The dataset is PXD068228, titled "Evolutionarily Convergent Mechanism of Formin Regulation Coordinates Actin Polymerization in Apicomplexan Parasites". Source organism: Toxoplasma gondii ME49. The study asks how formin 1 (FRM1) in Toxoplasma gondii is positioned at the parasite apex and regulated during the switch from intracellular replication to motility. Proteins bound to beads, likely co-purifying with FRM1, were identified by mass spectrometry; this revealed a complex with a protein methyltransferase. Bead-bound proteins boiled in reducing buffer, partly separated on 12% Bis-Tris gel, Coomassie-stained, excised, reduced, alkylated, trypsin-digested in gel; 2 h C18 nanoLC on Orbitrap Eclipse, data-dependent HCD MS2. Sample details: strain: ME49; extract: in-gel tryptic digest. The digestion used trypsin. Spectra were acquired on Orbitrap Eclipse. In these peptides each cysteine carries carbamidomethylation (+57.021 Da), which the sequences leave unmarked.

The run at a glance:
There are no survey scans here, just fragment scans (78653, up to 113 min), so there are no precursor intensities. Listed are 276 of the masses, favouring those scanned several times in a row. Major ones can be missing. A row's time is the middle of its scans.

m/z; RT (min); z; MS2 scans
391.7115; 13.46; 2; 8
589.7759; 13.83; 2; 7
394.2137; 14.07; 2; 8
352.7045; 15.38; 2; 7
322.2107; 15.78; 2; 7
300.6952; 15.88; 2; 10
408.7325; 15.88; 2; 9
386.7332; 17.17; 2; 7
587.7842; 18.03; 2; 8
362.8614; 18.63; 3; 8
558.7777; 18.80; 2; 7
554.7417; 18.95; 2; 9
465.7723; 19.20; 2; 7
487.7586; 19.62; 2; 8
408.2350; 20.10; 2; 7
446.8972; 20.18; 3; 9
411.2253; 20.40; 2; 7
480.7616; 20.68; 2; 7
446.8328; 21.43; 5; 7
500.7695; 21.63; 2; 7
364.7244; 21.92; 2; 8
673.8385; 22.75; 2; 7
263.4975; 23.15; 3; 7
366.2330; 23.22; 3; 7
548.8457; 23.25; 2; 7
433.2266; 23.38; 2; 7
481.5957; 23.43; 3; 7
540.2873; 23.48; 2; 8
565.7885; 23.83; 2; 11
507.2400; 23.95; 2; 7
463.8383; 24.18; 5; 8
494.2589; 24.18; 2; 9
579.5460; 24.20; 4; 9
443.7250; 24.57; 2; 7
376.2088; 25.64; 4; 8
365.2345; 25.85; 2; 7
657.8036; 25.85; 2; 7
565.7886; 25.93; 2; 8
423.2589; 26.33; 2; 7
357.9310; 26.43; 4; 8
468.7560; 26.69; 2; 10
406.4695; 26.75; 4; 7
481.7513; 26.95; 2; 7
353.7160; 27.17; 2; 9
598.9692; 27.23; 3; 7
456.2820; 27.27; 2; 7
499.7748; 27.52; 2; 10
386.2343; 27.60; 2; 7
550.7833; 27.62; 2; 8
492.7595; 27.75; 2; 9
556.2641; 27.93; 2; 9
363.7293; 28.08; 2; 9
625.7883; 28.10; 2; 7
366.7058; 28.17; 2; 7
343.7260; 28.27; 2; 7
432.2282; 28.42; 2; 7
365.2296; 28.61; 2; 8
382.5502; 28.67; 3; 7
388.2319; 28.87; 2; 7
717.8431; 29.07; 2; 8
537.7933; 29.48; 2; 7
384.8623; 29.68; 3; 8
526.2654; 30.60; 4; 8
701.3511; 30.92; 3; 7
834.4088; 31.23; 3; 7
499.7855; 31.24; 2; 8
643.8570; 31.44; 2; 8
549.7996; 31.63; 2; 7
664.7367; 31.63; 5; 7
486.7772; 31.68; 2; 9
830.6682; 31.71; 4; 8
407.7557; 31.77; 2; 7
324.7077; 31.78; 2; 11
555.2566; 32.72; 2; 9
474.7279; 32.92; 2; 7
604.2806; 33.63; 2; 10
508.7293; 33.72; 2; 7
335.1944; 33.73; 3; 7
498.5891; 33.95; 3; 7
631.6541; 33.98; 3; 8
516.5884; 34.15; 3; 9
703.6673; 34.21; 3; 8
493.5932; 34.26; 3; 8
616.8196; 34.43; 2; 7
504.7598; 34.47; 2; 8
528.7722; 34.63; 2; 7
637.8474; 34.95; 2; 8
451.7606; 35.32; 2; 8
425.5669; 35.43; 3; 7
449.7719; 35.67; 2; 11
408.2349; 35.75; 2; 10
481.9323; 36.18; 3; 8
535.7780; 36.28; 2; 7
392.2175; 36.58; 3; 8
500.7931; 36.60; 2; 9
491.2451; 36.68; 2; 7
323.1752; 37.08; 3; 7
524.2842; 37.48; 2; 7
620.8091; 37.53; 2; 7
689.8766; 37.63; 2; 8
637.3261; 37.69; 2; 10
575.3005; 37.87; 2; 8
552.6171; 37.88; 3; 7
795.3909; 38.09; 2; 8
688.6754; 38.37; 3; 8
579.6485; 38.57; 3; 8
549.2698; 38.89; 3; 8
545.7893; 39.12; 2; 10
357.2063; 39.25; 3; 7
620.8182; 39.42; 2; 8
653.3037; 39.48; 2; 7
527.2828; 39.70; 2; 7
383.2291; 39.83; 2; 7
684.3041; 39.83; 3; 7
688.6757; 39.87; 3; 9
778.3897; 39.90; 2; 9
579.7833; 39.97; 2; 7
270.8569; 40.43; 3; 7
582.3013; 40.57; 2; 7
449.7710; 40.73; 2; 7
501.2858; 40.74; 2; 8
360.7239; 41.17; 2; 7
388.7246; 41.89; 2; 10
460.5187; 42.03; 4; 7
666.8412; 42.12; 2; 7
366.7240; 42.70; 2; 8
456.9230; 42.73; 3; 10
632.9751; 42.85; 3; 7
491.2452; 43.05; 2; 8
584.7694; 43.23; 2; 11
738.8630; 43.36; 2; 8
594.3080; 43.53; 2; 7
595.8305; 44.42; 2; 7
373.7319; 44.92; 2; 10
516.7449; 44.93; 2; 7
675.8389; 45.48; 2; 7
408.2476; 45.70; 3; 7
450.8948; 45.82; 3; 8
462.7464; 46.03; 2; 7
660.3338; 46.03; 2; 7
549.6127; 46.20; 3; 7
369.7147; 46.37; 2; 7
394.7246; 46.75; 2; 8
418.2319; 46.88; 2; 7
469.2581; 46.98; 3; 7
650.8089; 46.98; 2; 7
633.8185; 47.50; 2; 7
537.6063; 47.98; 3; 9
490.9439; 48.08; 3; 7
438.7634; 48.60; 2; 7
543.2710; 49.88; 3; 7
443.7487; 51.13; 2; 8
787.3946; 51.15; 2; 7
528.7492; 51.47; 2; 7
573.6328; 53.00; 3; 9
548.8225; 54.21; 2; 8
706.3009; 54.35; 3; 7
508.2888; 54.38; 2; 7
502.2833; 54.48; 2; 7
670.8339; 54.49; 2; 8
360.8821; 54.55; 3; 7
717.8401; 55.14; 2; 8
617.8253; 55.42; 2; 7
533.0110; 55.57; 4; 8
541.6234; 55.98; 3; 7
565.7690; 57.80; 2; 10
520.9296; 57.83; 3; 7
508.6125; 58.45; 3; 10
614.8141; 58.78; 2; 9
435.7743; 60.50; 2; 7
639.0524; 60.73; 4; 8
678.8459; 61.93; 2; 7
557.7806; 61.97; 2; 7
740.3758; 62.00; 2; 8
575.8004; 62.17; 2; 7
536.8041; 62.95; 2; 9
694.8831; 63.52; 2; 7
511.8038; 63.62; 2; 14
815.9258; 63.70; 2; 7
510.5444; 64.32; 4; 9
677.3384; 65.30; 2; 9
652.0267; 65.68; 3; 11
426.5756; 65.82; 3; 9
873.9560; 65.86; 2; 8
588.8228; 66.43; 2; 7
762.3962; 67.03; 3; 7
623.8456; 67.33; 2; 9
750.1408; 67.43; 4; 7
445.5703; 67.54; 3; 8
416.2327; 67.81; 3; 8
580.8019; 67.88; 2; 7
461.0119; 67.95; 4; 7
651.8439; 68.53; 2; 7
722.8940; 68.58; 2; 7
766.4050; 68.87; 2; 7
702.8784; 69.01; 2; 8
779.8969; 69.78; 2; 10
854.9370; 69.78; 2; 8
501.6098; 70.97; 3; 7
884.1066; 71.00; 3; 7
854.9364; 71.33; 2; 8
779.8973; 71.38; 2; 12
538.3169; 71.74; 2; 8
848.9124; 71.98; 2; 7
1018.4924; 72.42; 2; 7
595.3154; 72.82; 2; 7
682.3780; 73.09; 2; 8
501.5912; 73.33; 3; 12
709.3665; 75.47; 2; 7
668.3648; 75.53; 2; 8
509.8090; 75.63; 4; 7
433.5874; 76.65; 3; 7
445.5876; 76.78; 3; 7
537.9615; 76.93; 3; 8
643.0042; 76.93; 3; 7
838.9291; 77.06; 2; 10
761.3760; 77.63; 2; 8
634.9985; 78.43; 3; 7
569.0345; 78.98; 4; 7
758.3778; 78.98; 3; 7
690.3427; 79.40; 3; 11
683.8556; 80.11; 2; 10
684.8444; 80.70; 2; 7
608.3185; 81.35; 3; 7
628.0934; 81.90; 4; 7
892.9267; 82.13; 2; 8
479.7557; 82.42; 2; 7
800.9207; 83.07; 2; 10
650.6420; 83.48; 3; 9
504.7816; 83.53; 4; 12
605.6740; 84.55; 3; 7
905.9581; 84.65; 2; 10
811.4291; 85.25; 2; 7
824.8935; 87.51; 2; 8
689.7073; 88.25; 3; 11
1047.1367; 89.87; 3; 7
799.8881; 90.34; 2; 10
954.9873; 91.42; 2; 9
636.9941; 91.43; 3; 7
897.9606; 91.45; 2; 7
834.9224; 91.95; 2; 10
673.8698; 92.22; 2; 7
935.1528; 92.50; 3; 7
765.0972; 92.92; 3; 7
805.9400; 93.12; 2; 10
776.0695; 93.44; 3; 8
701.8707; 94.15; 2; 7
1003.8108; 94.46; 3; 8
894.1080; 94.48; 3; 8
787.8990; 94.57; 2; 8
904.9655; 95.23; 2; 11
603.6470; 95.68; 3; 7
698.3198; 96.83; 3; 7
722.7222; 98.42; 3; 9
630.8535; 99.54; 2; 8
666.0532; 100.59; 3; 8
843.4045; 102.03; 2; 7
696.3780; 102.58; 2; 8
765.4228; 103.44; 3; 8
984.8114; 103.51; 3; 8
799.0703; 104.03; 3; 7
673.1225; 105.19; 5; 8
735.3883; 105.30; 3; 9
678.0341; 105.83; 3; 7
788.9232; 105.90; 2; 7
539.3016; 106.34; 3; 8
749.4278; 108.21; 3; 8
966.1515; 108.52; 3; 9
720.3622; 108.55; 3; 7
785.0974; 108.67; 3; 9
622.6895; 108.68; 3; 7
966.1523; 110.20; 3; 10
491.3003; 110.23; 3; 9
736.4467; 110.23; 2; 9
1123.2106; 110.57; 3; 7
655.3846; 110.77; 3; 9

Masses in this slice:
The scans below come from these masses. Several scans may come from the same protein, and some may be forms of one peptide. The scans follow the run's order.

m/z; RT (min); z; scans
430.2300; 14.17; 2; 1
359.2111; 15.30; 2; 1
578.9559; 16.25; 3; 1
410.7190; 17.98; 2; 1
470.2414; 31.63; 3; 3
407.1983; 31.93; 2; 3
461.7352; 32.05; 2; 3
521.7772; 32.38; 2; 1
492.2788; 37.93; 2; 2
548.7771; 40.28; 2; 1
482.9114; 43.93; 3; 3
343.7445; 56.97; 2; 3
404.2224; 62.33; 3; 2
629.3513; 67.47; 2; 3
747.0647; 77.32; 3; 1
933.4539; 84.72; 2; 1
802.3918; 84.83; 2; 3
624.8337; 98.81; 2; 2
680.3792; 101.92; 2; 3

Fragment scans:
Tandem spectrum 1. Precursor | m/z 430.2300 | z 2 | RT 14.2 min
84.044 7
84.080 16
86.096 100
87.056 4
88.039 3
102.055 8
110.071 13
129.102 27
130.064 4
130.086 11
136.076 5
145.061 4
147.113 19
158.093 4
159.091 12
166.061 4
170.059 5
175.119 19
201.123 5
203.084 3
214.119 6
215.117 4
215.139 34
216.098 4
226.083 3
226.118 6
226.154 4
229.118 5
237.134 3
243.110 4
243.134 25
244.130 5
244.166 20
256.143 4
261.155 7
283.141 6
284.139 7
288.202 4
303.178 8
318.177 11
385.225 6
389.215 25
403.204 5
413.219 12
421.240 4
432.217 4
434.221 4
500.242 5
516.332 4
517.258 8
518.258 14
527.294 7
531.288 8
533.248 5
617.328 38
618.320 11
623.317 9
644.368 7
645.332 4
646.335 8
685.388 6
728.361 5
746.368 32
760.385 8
Matched peaks:
m/z 86.096: imm(L/I)
m/z 617.328: y6+
m/z 215.139: a2+
m/z 746.368: y7+
m/z 129.102: y1-H2O+
m/z 389.215: y4+
m/z 243.134: b2+
m/z 147.113: y1+
m/z 84.080: imm(K-NH3)
m/z 518.258: y5+
m/z 318.177: y3+
m/z 130.086: y1-NH3+
m/z 102.055: imm(E)
m/z 84.044: imm(E-H2O)
m/z 261.155: y2+
m/z 229.118: int(EV)
m/z 244.130: y2-NH3+
m/z 500.242: y5-H2O+
m/z 201.123: int(EV-CO)
m/z 728.361: y7-H2O+
m/z 87.056: imm(N)
m/z 243.110: int(AGN)
Sequences that fit:
* IEVEAGNK (high, 99%)

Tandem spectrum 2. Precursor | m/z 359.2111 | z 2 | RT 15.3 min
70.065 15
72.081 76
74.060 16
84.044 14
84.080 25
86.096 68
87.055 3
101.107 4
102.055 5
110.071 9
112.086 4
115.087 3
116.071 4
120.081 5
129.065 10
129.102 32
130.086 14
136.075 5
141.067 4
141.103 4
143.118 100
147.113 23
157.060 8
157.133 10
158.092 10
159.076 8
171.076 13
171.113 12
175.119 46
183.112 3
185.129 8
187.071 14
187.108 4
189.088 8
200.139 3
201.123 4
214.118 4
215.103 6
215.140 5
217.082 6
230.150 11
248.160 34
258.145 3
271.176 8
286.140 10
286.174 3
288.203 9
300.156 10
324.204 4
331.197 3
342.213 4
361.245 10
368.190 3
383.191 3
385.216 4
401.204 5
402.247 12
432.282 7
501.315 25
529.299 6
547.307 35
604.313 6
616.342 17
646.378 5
Matched peaks:
m/z 143.118: a2+
m/z 72.081: imm(V)
m/z 86.096: imm(L/I)
m/z 547.307: y5+
m/z 248.160: y2+
m/z 129.102: y1-H2O+
m/z 84.080: imm(K-NH3)
m/z 147.113: y1+
m/z 74.060: imm(T)
m/z 187.071: int(DA)
m/z 130.086: y1-NH3+
m/z 171.113: b2+
m/z 230.150: y2-H2O+
m/z 157.133: int(AL-CO)
m/z 286.140: b3+
m/z 300.156: int(DAL)
m/z 361.245: y3+
m/z 185.129: int(AL)
m/z 159.076: int(DA-CO)
m/z 432.282: y4+
m/z 215.103: int(VD)
m/z 529.299: y5-H2O+
m/z 401.204: int(DALT)
m/z 215.140: int(LT)
m/z 646.378: y6+
m/z 187.108: int(VD-CO)
m/z 101.107: imm(K)
m/z 258.145: a3+
m/z 286.174: int(ALT)
Sequences that fit:
* AVDALTK (high, 99%)

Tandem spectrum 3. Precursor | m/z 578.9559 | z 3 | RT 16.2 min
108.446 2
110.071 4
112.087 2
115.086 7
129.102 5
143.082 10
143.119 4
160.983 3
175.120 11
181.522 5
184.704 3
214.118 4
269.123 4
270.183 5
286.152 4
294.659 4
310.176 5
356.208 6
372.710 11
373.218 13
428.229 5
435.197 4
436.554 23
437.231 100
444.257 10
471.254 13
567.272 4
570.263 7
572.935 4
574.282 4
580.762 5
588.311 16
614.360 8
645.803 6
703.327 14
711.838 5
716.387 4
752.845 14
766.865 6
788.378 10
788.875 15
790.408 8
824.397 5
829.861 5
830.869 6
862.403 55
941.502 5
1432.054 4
Matched peaks:
m/z 437.231: y7++
m/z 862.403: b8+
m/z 588.311: y5+
m/z 788.875: y13-NH3++ isotope
m/z 703.327: y11-NH3++
m/z 175.120: y1+
m/z 372.710: y6++
m/z 788.378: y13-NH3++
m/z 143.082: b2+
m/z 115.086: a2+
m/z 711.838: y11++
m/z 428.229: y7-H2O++
m/z 214.118: b3+
m/z 435.197: int(DYR)
m/z 574.282: b10++
m/z 286.152: y2-NH3+
m/z 294.659: y5++
m/z 112.087: imm(R-NH3)
Sequences that fit:
* AAAVDYRDERPSTQR (high, 99%)

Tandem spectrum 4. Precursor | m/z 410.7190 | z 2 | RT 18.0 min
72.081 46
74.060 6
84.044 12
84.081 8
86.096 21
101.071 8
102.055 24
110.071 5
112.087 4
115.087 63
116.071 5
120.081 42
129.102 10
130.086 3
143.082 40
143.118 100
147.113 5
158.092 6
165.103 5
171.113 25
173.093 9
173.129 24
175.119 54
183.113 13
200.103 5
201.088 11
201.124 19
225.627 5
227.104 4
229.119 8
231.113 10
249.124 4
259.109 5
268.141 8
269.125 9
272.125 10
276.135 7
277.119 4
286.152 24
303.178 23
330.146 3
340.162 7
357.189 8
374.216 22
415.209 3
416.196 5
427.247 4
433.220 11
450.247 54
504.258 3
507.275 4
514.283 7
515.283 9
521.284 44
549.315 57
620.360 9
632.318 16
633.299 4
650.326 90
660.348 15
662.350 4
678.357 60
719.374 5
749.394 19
Matched peaks:
m/z 115.087: a2+
m/z 678.357: y5+
m/z 549.315: y4+
m/z 450.247: y3+
m/z 175.119: y1+
m/z 72.081: imm(V)
m/z 120.081: imm(F)
m/z 143.082: b2+
m/z 286.152: y2-NH3+
m/z 102.055: imm(E)
m/z 303.178: y2+
m/z 201.124: int(EV-CO)
m/z 749.394: y6+
m/z 660.348: y5-H2O+
m/z 84.044: imm(E-H2O)
m/z 201.088: int(AE)
m/z 433.220: y3-NH3+
m/z 272.125: b3+
m/z 173.093: int(AE-CO)
m/z 229.119: int(EV)
m/z 101.071: imm(Q)
m/z 276.135: int(FQ)
m/z 158.092: y1-NH3+
m/z 112.087: imm(R-NH3)
Sequences that fit:
* AAEVFQR (low, 55%)
* AVEFAQR (low, 45%)

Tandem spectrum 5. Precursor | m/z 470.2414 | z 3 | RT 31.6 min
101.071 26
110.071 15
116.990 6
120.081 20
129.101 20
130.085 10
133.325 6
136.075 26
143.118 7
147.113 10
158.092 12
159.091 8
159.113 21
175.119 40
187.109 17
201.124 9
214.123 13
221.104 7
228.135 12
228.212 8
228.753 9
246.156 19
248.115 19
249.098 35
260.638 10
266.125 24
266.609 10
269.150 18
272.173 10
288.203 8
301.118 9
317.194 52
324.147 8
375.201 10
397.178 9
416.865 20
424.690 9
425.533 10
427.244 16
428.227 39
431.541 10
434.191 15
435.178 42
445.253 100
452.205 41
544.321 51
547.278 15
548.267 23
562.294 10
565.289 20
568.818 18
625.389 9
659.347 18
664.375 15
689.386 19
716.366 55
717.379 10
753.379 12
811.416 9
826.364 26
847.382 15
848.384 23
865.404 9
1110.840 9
Matched peaks:
m/z 445.253: y4+
m/z 716.366: y7+
m/z 317.194: y3+
m/z 544.321: y5+
m/z 435.178: b3-NH3+
m/z 452.205: b3+
m/z 175.119: y1+
m/z 428.227: y4-NH3+
m/z 249.098: b2-NH3+
m/z 101.071: a1+
m/z 266.125: b2+
m/z 548.267: b4-NH3+
m/z 565.289: b4+
m/z 246.156: y2+
m/z 248.115: b2-H2O+
m/z 659.347: y6+
m/z 427.244: y4-H2O+
m/z 110.071: imm(H)
m/z 434.191: b3-H2O+
m/z 547.278: b4-H2O+
m/z 847.382: b7-H2O+
m/z 228.135: int(VQ)
m/z 158.092: y1-NH3+
m/z 424.690: b7-NH3++
m/z 865.404: b7+
m/z 324.147: int(HW)
m/z 159.091: imm(W)
Sequences that fit:
* QHWLQGDVQAAR (high, 99%)

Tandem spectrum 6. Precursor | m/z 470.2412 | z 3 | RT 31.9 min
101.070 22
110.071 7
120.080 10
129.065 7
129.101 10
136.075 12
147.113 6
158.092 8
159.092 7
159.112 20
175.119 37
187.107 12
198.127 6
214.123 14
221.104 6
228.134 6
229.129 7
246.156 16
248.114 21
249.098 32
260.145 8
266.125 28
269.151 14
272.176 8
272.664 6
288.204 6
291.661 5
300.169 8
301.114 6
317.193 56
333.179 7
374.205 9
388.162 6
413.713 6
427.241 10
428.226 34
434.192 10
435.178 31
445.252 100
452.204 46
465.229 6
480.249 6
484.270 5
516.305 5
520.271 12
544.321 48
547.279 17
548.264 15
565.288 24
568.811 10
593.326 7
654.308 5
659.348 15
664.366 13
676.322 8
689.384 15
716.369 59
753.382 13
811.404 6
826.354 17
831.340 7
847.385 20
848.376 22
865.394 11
Same precursor as scan 5 and at about the same time. Recurring here: that scan's b7+, y1+, y2+, y3+, y4+, y5+, y6+ and y7+.
Matched peaks:
m/z 445.252: y4+
m/z 716.369: y7+
m/z 317.193: y3+
m/z 544.321: y5+
m/z 452.204: b3+
m/z 175.119: y1+
m/z 428.226: y4-NH3+
m/z 249.098: b2-NH3+
m/z 435.178: b3-NH3+
m/z 266.125: b2+
m/z 565.288: b4+
m/z 848.376: b7-NH3+
m/z 101.070: a1+
m/z 248.114: b2-H2O+
m/z 847.385: b7-H2O+
m/z 547.279: b4-H2O+
m/z 246.156: y2+
m/z 548.264: b4-NH3+
m/z 659.348: y6+
m/z 865.394: b7+
m/z 427.241: y4-H2O+
m/z 434.192: b3-H2O+
m/z 300.169: y3-NH3+
m/z 158.092: y1-NH3+
m/z 676.322: b5-NH3+
m/z 159.092: imm(W)
m/z 110.071: imm(H)
m/z 229.129: y2-NH3+
m/z 228.134: int(VQ)
m/z 413.713: y8-H2O++
m/z 301.114: int(QGD)
m/z 272.664: y5++
Sequences that fit:
* QHWLQGDVQAAR (high, 99%)

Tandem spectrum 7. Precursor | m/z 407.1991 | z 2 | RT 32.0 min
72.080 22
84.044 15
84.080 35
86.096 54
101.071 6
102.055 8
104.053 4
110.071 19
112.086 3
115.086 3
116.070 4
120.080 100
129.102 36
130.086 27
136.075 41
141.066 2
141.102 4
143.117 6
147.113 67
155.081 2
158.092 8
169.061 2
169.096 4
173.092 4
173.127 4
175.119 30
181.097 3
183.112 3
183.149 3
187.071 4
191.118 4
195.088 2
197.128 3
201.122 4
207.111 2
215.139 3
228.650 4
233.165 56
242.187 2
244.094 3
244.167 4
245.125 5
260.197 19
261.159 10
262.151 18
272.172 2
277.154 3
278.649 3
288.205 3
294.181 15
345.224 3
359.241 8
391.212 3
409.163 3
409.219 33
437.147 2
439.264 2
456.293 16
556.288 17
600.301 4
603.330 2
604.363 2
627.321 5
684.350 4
Matched peaks:
m/z 120.080: imm(F)
m/z 409.219: y3+
m/z 175.119: y1+
m/z 262.151: y2+
m/z 556.288: y4+
m/z 84.044: imm(E-H2O)
m/z 102.055: a1+
m/z 158.092: y1-NH3+
m/z 245.125: y2-NH3+
m/z 627.321: y5+
m/z 187.071: b2+
m/z 684.350: y6+
m/z 112.086: imm(R-NH3)
m/z 391.212: y3-H2O+
m/z 278.649: y4++
m/z 169.061: b2-H2O+
Sequences that fit:
* EGAFFSR (high, 99%)

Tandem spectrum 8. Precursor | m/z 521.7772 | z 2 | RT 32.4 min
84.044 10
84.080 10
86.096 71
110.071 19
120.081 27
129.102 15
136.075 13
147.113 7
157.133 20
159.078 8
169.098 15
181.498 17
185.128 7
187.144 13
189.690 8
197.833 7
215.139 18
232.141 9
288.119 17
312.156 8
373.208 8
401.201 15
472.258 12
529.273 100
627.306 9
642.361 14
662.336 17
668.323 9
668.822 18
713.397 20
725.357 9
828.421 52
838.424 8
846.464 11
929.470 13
Matched peaks:
m/z 529.273: y5+
m/z 86.096: imm(L/I)
m/z 828.421: y8+
m/z 157.133: int(AL-CO)
m/z 713.397: y7+
m/z 215.139: b2+
m/z 288.119: int(TDA)
m/z 169.098: int(PA)
m/z 401.201: b4+
m/z 642.361: y6+
m/z 929.470: y9+
m/z 187.144: a2+
m/z 84.044: imm(E-H2O)
m/z 232.141: y2+
m/z 373.208: a4+
m/z 312.156: b3-H2O+
m/z 185.128: int(AL)
Sequences that fit:
* LTDALPAEGR (fairly high, 90%)

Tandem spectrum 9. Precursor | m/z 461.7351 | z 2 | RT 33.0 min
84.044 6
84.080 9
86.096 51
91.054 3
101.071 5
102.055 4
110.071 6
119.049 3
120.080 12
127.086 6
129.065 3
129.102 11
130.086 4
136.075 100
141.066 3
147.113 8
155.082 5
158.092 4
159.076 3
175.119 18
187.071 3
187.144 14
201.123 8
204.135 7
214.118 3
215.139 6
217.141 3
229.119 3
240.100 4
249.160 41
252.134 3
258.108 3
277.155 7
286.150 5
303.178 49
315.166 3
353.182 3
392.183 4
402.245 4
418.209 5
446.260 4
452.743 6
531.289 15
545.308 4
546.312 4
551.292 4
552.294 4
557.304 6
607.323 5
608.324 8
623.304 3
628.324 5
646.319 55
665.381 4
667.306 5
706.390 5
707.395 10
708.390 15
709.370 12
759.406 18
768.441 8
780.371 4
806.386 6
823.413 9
Matched peaks:
m/z 136.075: imm(Y)
m/z 646.319: y5+
m/z 86.096: imm(L/I)
m/z 303.178: y2+
m/z 249.160: a2+
m/z 759.406: y6+
m/z 175.119: y1+
m/z 531.289: y4+
m/z 201.123: int(LD-CO)
m/z 277.155: b2+
m/z 84.044: imm(Q-NH3)
m/z 101.071: imm(Q)
m/z 418.209: y3+
m/z 286.150: y2-NH3+
m/z 392.183: b3+
m/z 158.092: y1-NH3+
m/z 229.119: int(LD)
Sequences that fit:
* YLDIDQR (high, 99%)

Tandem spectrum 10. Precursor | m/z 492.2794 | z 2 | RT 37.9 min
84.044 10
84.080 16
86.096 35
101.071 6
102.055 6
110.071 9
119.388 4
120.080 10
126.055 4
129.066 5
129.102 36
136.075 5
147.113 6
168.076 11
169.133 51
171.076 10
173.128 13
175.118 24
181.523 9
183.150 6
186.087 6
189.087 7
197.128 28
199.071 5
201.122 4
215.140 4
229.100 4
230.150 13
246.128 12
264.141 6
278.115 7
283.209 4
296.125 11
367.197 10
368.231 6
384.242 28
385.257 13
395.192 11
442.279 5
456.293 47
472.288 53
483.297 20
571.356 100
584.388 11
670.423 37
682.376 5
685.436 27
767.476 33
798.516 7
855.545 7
Matched peaks:
m/z 571.356: y5+
m/z 472.288: y4+
m/z 169.133: int(PV-CO)
m/z 670.423: y6+
m/z 86.096: imm(L/I)
m/z 767.476: y7+
m/z 197.128: int(PV)
m/z 384.242: y7++
m/z 175.118: y1+
m/z 385.257: y3+
m/z 395.192: b4-H2O+
m/z 296.125: b3-H2O+
m/z 84.044: imm(E-H2O)
m/z 189.087: a2+
m/z 102.055: a1+
m/z 368.231: y3-NH3+
m/z 199.071: b2-H2O+
Sequences that fit:
* ESPVVSPLR (high, 99%)

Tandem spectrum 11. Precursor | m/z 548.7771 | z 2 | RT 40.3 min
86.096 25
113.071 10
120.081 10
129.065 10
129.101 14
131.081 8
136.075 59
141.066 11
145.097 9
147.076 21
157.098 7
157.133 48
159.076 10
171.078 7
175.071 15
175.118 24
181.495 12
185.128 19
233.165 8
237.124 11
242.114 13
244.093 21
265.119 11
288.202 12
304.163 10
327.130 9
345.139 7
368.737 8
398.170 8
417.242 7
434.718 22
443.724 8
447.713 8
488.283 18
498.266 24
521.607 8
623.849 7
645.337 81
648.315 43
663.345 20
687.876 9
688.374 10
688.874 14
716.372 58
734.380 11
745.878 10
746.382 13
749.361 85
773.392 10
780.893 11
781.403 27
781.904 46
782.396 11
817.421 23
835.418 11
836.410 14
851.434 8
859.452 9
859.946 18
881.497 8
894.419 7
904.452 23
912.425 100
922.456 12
Matched peaks:
m/z 912.425: y7+
m/z 749.361: y6+
m/z 136.075: imm(Y)
m/z 157.133: a2+
m/z 648.315: y5+
m/z 86.096: imm(L/I)
m/z 175.118: y1+
m/z 185.128: b2+
m/z 488.283: y4+
m/z 304.163: y2+
m/z 447.713: y7-H2O++
m/z 894.419: y7-H2O+
m/z 417.242: y3+
Sequences that fit:
* ALYTCAIER (high, 99%)

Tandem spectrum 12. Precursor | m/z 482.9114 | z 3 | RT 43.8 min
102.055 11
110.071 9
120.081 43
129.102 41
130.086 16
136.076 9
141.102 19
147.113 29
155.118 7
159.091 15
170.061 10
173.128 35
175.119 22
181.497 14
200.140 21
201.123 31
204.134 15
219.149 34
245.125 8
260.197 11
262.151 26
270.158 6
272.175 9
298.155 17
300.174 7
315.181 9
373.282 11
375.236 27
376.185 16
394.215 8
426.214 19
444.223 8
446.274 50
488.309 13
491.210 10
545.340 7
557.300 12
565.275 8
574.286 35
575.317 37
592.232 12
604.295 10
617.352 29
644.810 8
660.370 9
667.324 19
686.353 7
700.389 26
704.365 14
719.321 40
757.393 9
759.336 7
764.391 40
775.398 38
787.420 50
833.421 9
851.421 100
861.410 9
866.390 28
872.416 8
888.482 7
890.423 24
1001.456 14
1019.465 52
Matched peaks:
m/z 1019.465: y9+
m/z 446.274: y4+
m/z 775.398: y7+
m/z 575.317: y5+
m/z 574.286: y10++
m/z 375.236: y3+
m/z 262.151: y2+
m/z 890.423: y8+
m/z 175.119: y1+
m/z 426.214: int(WKE-H2O)
m/z 667.324: y11++
m/z 159.091: imm(W)
m/z 704.365: y6+
m/z 1001.456: b8+
m/z 102.055: imm(E)
m/z 272.175: a2+
m/z 757.393: y7-H2O+
m/z 245.125: y2-NH3+
m/z 444.223: int(WKE)
m/z 565.275: y10-H2O++
m/z 872.416: b7+
m/z 686.353: y6-H2O+
m/z 300.174: b2+
Sequences that fit:
* IWKEDAEEALSR (high, 99%)
Another precursor seems to contribute: LSM(+15.99)EDLLK/2 at m/z 482.76, with y1+ 147.113, b2+ 201.123, y2+ 260.197, y3+ 373.282, y4+ 488.309, b5+ 592.232, y5+ 617.352, y6+ 764.391, y7+ 851.421

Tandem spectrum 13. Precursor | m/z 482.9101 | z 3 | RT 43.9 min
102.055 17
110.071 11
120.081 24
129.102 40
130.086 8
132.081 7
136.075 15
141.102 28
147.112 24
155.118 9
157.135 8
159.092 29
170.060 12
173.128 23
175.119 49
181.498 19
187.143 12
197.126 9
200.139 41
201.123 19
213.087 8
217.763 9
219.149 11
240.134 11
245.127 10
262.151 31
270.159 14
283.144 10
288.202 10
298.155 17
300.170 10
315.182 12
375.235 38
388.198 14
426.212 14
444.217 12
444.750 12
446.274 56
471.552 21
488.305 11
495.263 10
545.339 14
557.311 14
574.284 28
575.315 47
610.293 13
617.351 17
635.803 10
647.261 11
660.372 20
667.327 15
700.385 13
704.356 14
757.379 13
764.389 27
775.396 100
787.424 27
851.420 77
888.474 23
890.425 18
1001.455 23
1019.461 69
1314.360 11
The same precursor as scan 12 and at about the same time. Recurring here: that scan's y4+, y5+, y6+, y7+, y8+, y9+, y10++ and y11++.
Matched peaks:
m/z 775.396: y7+
m/z 1019.461: y9+
m/z 446.274: y4+
m/z 175.119: y1+
m/z 575.315: y5+
m/z 375.235: y3+
m/z 262.151: y2+
m/z 159.092: imm(W)
m/z 574.284: y10++
m/z 1001.455: b8+
m/z 890.425: y8+
m/z 102.055: imm(E)
m/z 667.327: y11++
m/z 704.356: y6+
m/z 557.311: b4+
m/z 388.198: y7++
m/z 757.379: y7-H2O+
m/z 315.182: int(WK)
m/z 245.127: y2-NH3+
m/z 300.170: b2+
Sequences that fit:
* IWKEDAEEALSR (fairly high, 90%)
Another precursor seems to contribute: LSM(+15.99)EDLLK/2 at m/z 482.76, with y1+ 147.112, b2+ 201.123, y4+ 488.305, y5+ 617.351, y6+ 764.389, y7+ 851.420

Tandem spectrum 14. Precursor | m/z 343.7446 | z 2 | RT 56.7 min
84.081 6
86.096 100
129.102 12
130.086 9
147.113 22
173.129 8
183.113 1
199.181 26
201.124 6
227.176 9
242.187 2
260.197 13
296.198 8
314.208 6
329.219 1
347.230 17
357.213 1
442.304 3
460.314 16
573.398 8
Matched peaks: no ion series assigned
Sequences that fit: no confident match

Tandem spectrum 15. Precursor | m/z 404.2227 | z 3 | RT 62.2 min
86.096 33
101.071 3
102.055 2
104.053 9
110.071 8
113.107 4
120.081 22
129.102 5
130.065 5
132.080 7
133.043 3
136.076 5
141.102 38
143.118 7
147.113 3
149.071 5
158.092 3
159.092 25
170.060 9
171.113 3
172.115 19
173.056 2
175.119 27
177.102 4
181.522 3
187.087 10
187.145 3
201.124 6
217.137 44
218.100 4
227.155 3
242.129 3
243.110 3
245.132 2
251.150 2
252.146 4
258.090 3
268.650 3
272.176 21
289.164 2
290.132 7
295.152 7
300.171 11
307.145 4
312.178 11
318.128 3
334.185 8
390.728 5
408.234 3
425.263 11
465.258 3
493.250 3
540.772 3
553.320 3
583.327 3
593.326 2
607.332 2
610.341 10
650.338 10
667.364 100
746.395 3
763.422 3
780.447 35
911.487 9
Matched peaks:
m/z 667.364: y6+
m/z 217.137: int(MI-CO)
m/z 780.447: y7+
m/z 86.096: imm(L/I)
m/z 175.119: y1+
m/z 159.092: imm(W)
m/z 272.176: a2+
m/z 312.178: y2+
m/z 300.171: b2+
m/z 425.263: y3+
m/z 650.338: y6-NH3+
m/z 610.341: y5+
m/z 104.053: imm(M)
m/z 911.487: y8+
m/z 110.071: imm(H)
m/z 334.185: y6++
m/z 290.132: int(WM-CO)
m/z 295.152: y2-NH3+
m/z 143.118: int(IG-CO)
m/z 390.728: y7++
m/z 763.422: y7-NH3+
m/z 101.071: imm(Q)
m/z 243.110: int(GGQ)
m/z 318.128: int(WM)
m/z 408.234: y3-NH3+
m/z 553.320: y4+
m/z 171.113: int(IG)
m/z 158.092: y1-NH3+
m/z 268.650: y4-NH3++
m/z 540.772: y9-NH3++
m/z 251.150: int(LH)
m/z 245.132: int(MI)
Sequences that fit:
* LWMIGGQLHR (high, 98%)

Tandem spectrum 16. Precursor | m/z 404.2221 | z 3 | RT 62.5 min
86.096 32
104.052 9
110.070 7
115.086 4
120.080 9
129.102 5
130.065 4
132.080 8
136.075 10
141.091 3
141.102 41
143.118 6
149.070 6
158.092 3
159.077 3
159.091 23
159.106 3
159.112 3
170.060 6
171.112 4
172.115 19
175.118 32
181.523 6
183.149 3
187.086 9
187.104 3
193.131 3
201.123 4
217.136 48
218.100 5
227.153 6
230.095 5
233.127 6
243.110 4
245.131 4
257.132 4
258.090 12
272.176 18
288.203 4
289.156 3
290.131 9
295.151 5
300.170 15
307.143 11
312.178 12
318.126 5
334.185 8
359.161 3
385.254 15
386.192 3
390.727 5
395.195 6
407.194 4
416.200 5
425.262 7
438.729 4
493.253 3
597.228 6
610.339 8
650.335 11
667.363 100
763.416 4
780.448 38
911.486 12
Same precursor as scan 15 and at about the same time. The peaks in common include that scan's y2+, y3+, y5+, y6+, y6++, y7+, y7++ and y8+.
Matched peaks:
m/z 667.363: y6+
m/z 217.136: int(MI-CO)
m/z 780.448: y7+
m/z 175.118: y1+
m/z 86.096: imm(L/I)
m/z 159.091: imm(W)
m/z 272.176: a2+
m/z 300.170: b2+
m/z 911.486: y8+
m/z 312.178: y2+
m/z 650.335: y6-NH3+
m/z 290.131: int(WM-CO)
m/z 104.052: imm(M)
m/z 610.339: y5+
m/z 334.185: y6++
m/z 425.262: y3+
m/z 110.070: imm(H)
m/z 143.118: int(IG-CO)
m/z 390.727: y7++
m/z 295.151: y2-NH3+
m/z 318.126: int(WM)
m/z 171.112: int(IG)
m/z 243.110: int(GGQ)
m/z 245.131: int(MI)
m/z 763.416: y7-NH3+
m/z 158.092: y1-NH3+
Sequences that fit:
* LWMIGGQLHR (high, 99%)

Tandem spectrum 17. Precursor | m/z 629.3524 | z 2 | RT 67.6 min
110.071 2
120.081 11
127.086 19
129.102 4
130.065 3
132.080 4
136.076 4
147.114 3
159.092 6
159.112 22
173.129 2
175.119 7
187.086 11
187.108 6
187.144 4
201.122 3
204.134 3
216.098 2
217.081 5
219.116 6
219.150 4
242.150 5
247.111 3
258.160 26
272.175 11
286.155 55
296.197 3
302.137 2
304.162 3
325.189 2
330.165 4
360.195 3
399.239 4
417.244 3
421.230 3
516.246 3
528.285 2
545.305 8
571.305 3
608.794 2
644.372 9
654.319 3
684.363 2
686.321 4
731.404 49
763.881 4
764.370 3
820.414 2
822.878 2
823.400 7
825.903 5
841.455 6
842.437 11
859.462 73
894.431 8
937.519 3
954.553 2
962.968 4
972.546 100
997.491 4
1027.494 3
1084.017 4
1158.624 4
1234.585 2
Matched peaks:
m/z 972.546: y8+
m/z 859.462: y7+
m/z 286.155: b2+
m/z 731.404: y6+
m/z 258.160: a2+
m/z 159.112: int(SV-CO)
m/z 842.437: y7-NH3+
m/z 644.372: y5+
m/z 545.305: y4+
m/z 175.119: y1+
m/z 187.108: int(SV)
m/z 841.455: b7+
m/z 159.092: imm(W)
m/z 242.150: int(IQ)
m/z 1158.624: y9+
m/z 399.239: b3+
m/z 304.162: y2+
m/z 417.244: y3+
m/z 421.230: y7-H2O++
m/z 937.519: b8-NH3+
m/z 571.305: y9-NH3++
m/z 216.098: int(QS)
Sequences that fit:
* VWIQSVQLER (high, 99%)

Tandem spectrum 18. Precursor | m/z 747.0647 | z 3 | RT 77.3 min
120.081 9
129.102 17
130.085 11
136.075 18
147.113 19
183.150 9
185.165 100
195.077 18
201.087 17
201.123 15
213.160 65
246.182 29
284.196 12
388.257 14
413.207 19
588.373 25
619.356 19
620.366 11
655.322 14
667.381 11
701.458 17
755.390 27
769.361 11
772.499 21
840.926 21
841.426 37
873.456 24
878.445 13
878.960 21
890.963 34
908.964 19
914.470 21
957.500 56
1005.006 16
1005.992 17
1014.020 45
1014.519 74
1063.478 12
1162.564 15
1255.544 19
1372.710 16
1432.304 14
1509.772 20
Matched peaks:
m/z 185.165: a2+
m/z 1014.519: y19++ isotope
m/z 213.160: b2+
m/z 1014.020: y19++
m/z 246.182: y2+
m/z 755.390: y14++
m/z 588.373: y6+
m/z 772.499: y8+
m/z 1509.772: y14+
m/z 147.113: y1+
m/z 201.087: int(AE)
m/z 701.458: y7+
m/z 129.102: y1-H2O+
m/z 1005.006: y19-H2O++
m/z 1372.710: y13+
m/z 201.123: int(IS)
m/z 388.257: y4+
m/z 284.196: b3+
m/z 130.085: y1-NH3+
m/z 120.081: imm(F)
Sequences that fit:
* VLAEAFVHNENNEAISLAAVK (high, 99%)

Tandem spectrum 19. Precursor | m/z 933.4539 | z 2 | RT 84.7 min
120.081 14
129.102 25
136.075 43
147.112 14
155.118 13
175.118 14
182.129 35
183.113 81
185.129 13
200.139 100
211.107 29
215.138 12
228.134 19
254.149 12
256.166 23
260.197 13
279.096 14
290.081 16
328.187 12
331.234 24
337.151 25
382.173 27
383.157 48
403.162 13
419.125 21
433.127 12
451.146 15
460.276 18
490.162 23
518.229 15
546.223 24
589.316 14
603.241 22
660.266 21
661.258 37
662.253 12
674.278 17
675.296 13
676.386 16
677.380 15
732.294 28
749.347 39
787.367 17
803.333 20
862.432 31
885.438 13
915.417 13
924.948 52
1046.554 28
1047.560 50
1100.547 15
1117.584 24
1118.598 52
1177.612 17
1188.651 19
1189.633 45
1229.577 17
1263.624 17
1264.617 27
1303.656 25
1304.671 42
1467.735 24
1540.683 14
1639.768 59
Matched peaks:
m/z 200.139: a2+
m/z 383.157: b4-NH3+
m/z 136.075: imm(Y)
m/z 749.347: y6+
m/z 862.432: y7+
m/z 211.107: b2-NH3+
m/z 1046.554: y9+
m/z 382.173: b4-H2O+
m/z 129.102: y1-H2O+
m/z 1303.656: y12+
m/z 1117.584: y10+
m/z 546.223: b5-NH3+
m/z 331.234: y3+
m/z 490.162: int(CEEA)
m/z 256.166: int(AAI)
m/z 660.266: b6-H2O+
m/z 419.125: int(CEE)
m/z 228.134: b2+
m/z 460.276: y4+
m/z 290.081: int(CE)
m/z 451.146: int(GDYD)
m/z 147.112: y1+
m/z 279.096: int(DY)
m/z 589.316: y5+
m/z 915.417: b9-H2O+
m/z 260.197: y2+
m/z 185.129: int(AI)
m/z 403.162: int(LCE)
Sequences that fit:
* QVGDYDAAIALCEEALK (high, 99%)

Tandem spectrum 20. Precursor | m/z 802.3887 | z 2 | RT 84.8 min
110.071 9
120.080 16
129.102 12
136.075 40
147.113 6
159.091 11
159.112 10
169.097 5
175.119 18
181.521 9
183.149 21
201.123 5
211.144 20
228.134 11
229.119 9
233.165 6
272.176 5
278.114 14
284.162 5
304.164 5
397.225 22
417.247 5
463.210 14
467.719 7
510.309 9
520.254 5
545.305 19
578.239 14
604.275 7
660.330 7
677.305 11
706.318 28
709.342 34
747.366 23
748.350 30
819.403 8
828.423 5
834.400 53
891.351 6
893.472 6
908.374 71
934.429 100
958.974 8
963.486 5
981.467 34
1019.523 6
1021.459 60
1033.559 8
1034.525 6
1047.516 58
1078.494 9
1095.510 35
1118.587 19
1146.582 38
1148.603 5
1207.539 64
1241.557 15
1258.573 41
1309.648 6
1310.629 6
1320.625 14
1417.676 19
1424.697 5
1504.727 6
Matched peaks:
m/z 908.374: y7+
m/z 1207.539: y9+
m/z 1021.459: y8+
m/z 709.342: y11++
m/z 748.350: y6+
m/z 397.225: int(PLW)
m/z 1417.676: y11+
m/z 175.119: y1+
m/z 578.239: y4+
m/z 1320.625: y10+
m/z 463.210: y3+
m/z 677.305: y5+
m/z 159.091: imm(W)
m/z 159.112: a2+
m/z 510.309: int(PLWL)
m/z 604.275: y9++
m/z 891.351: y7-NH3+
m/z 284.162: b3+
m/z 169.097: b2-H2O+
Sequences that fit:
* SVPLWLCAVDCQR (high, 99%)

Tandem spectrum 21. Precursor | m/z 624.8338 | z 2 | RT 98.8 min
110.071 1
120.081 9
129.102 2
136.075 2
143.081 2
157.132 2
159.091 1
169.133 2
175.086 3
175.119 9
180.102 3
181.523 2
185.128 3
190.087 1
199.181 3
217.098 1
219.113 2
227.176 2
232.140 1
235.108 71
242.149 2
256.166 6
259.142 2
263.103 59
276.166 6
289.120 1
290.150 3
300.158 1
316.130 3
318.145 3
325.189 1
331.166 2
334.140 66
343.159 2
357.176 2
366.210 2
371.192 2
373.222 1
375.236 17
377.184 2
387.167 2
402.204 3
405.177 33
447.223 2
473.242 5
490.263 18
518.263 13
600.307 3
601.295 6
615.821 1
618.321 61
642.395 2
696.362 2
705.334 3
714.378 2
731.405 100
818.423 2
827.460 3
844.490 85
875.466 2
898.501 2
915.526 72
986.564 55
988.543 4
Matched peaks:
m/z 731.405: y6+
m/z 844.490: y7+
m/z 915.526: y8+
m/z 235.108: a2+
m/z 334.140: b3+
m/z 618.321: y5+
m/z 263.103: b2+
m/z 986.564: y9+
m/z 405.177: b4+
m/z 490.263: y4+
m/z 375.236: y3+
m/z 518.263: b5+
m/z 175.119: y1+
m/z 120.081: imm(F)
m/z 601.295: y5-NH3+
m/z 256.166: int(AAL)
m/z 276.166: y2+
m/z 290.150: int(FAA)
m/z 600.307: y5-H2O+
m/z 827.460: y7-NH3+
m/z 199.181: int(LI-CO)
m/z 316.130: b3-H2O+
m/z 185.128: int(AL)
m/z 714.378: y6-NH3+
m/z 219.113: int(FA)
m/z 227.176: int(LI)
m/z 157.132: int(AL-CO)
m/z 898.501: y8-NH3+
m/z 259.142: y2-NH3+
m/z 387.167: b4-H2O+
m/z 242.149: int(IQ)
m/z 143.081: int(AA)
m/z 357.176: int(IQD)
m/z 377.184: a4+
m/z 343.159: int(QDV)
m/z 366.210: y6++
Sequences that fit:
* DFAALIQDVTR (high, 99%)

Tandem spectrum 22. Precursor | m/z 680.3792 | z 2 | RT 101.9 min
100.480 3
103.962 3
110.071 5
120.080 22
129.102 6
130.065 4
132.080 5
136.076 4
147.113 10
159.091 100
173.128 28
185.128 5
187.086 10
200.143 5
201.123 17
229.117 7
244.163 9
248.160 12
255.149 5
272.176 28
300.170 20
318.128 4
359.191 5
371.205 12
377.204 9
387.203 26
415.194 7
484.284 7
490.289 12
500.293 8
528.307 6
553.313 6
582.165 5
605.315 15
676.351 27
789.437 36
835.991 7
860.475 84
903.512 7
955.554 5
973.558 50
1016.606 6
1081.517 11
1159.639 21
Matched peaks:
m/z 159.091: imm(W)
m/z 860.475: y8+
m/z 973.558: y9+
m/z 789.437: y7+
m/z 173.128: a2+
m/z 272.176: int(LW-CO)
m/z 676.351: y6+
m/z 387.203: b3+
m/z 1159.639: y10+
m/z 300.170: int(LW)
m/z 201.123: b2+
m/z 605.315: y5+
m/z 490.289: y4+
m/z 248.160: y2+
m/z 147.113: y1+
m/z 377.204: y3+
m/z 500.293: b4+
m/z 229.117: int(DL)
m/z 129.102: y1-H2O+
m/z 553.313: b5-H2O+
m/z 185.128: int(LA)
m/z 955.554: y9-H2O+
m/z 359.191: y3-H2O+
Sequences that fit:
* SLWLALADLETK (high, 99%)

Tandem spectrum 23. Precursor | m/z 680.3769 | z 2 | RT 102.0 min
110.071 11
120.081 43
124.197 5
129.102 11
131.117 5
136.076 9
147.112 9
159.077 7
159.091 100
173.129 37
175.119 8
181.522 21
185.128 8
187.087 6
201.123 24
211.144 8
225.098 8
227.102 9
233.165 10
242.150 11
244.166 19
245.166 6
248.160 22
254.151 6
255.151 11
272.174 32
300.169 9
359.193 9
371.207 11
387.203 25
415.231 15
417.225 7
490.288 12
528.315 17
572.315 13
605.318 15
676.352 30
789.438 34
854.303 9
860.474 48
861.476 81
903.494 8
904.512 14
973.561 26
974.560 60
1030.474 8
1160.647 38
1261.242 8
The same precursor as scan 22 and at about the same time. Recurring here: scan 22's y1+, y2+, y4+, y5+, y6+, y7+, y8+ and y9+.
Matched peaks:
m/z 159.091: imm(W)
m/z 860.474: y8+
m/z 173.129: a2+
m/z 789.438: y7+
m/z 272.174: int(LW-CO)
m/z 676.352: y6+
m/z 973.561: y9+
m/z 387.203: b3+
m/z 201.123: b2+
m/z 248.160: y2+
m/z 605.318: y5+
m/z 490.288: y4+
m/z 371.207: int(WLA)
m/z 129.102: y1-H2O+
m/z 300.169: int(LW)
m/z 359.193: y3-H2O+
m/z 147.112: y1+
m/z 185.128: int(LA)
Sequences that fit:
* SLWLALADLETK (high, 99%)

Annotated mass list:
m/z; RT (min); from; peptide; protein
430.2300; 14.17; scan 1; IEVEAGNK; U5 snRNP-associated subunit, putative (S8F2L2)
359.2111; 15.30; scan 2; AVDALTK; U5 snRNP-associated subunit, putative (S8F2L2)
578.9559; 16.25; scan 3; AAAVDYRDERPSTQR; U5 snRNP-associated subunit, putative (S8F2L2)
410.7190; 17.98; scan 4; AAEVFQR (uncertain); U5 snRNP-associated subunit, putative (S8F2L2), if the peptide is right
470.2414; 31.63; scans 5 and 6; QHWLQGDVQAAR; U5 snRNP-associated subunit, putative (S8F2L2)
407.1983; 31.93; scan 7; EGAFFSR; Uncharacterized protein (S8ESZ0)
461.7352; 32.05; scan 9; YLDIDQR; Uncharacterized protein (S8ESZ0)
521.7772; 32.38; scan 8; LTDALPAEGR; Uncharacterized protein (S8ESZ0)
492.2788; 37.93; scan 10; ESPVVSPLR; Uncharacterized protein (S8ESZ0)
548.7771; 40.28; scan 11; ALYTCAIER; U5 snRNP-associated subunit, putative (S8F2L2)
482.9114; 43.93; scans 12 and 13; IWKEDAEEALSR; U5 snRNP-associated subunit, putative (S8F2L2)
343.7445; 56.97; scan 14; unknown; -
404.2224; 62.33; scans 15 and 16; LWMIGGQLHR; U5 snRNP-associated subunit, putative (S8F2L2)
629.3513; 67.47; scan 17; VWIQSVQLER; U5 snRNP-associated subunit, putative (S8F2L2)
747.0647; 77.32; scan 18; VLAEAFVHNENNEAISLAAVK; U5 snRNP-associated subunit, putative (S8F2L2)
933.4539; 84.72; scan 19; QVGDYDAAIALCEEALK; U5 snRNP-associated subunit, putative (S8F2L2)
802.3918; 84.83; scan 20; SVPLWLCAVDCQR; U5 snRNP-associated subunit, putative (S8F2L2)
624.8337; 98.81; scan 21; DFAALIQDVTR; Uncharacterized protein (S8ESZ0)
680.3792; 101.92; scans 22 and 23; SLWLALADLETK; U5 snRNP-associated subunit, putative (S8F2L2)

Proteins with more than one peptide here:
- Scans 1, 2, 3, 5, 6, 11, 12, 13, 15, 16, 17, 18, 19, 20, 22 and 23: 12 peptides of U5 snRNP-associated subunit, putative (TGME49_205220, S8F2L2). These scans cover residues 608-619, 627-635, 641-652, 683-694, 696-716, 743-769, 777-786, 811-823, 855-862, 899-905 and 1079-1093 of its 1113 residues. Scan 4 may belong here too.
- Scans 7, 8, 9, 10 and 21: 5 peptides of Uncharacterized protein (TGME49_277710, S8ESZ0). These scans cover residues 229-239, 278-286, 434-440, 489-495 and 524-533 of its 703 residues.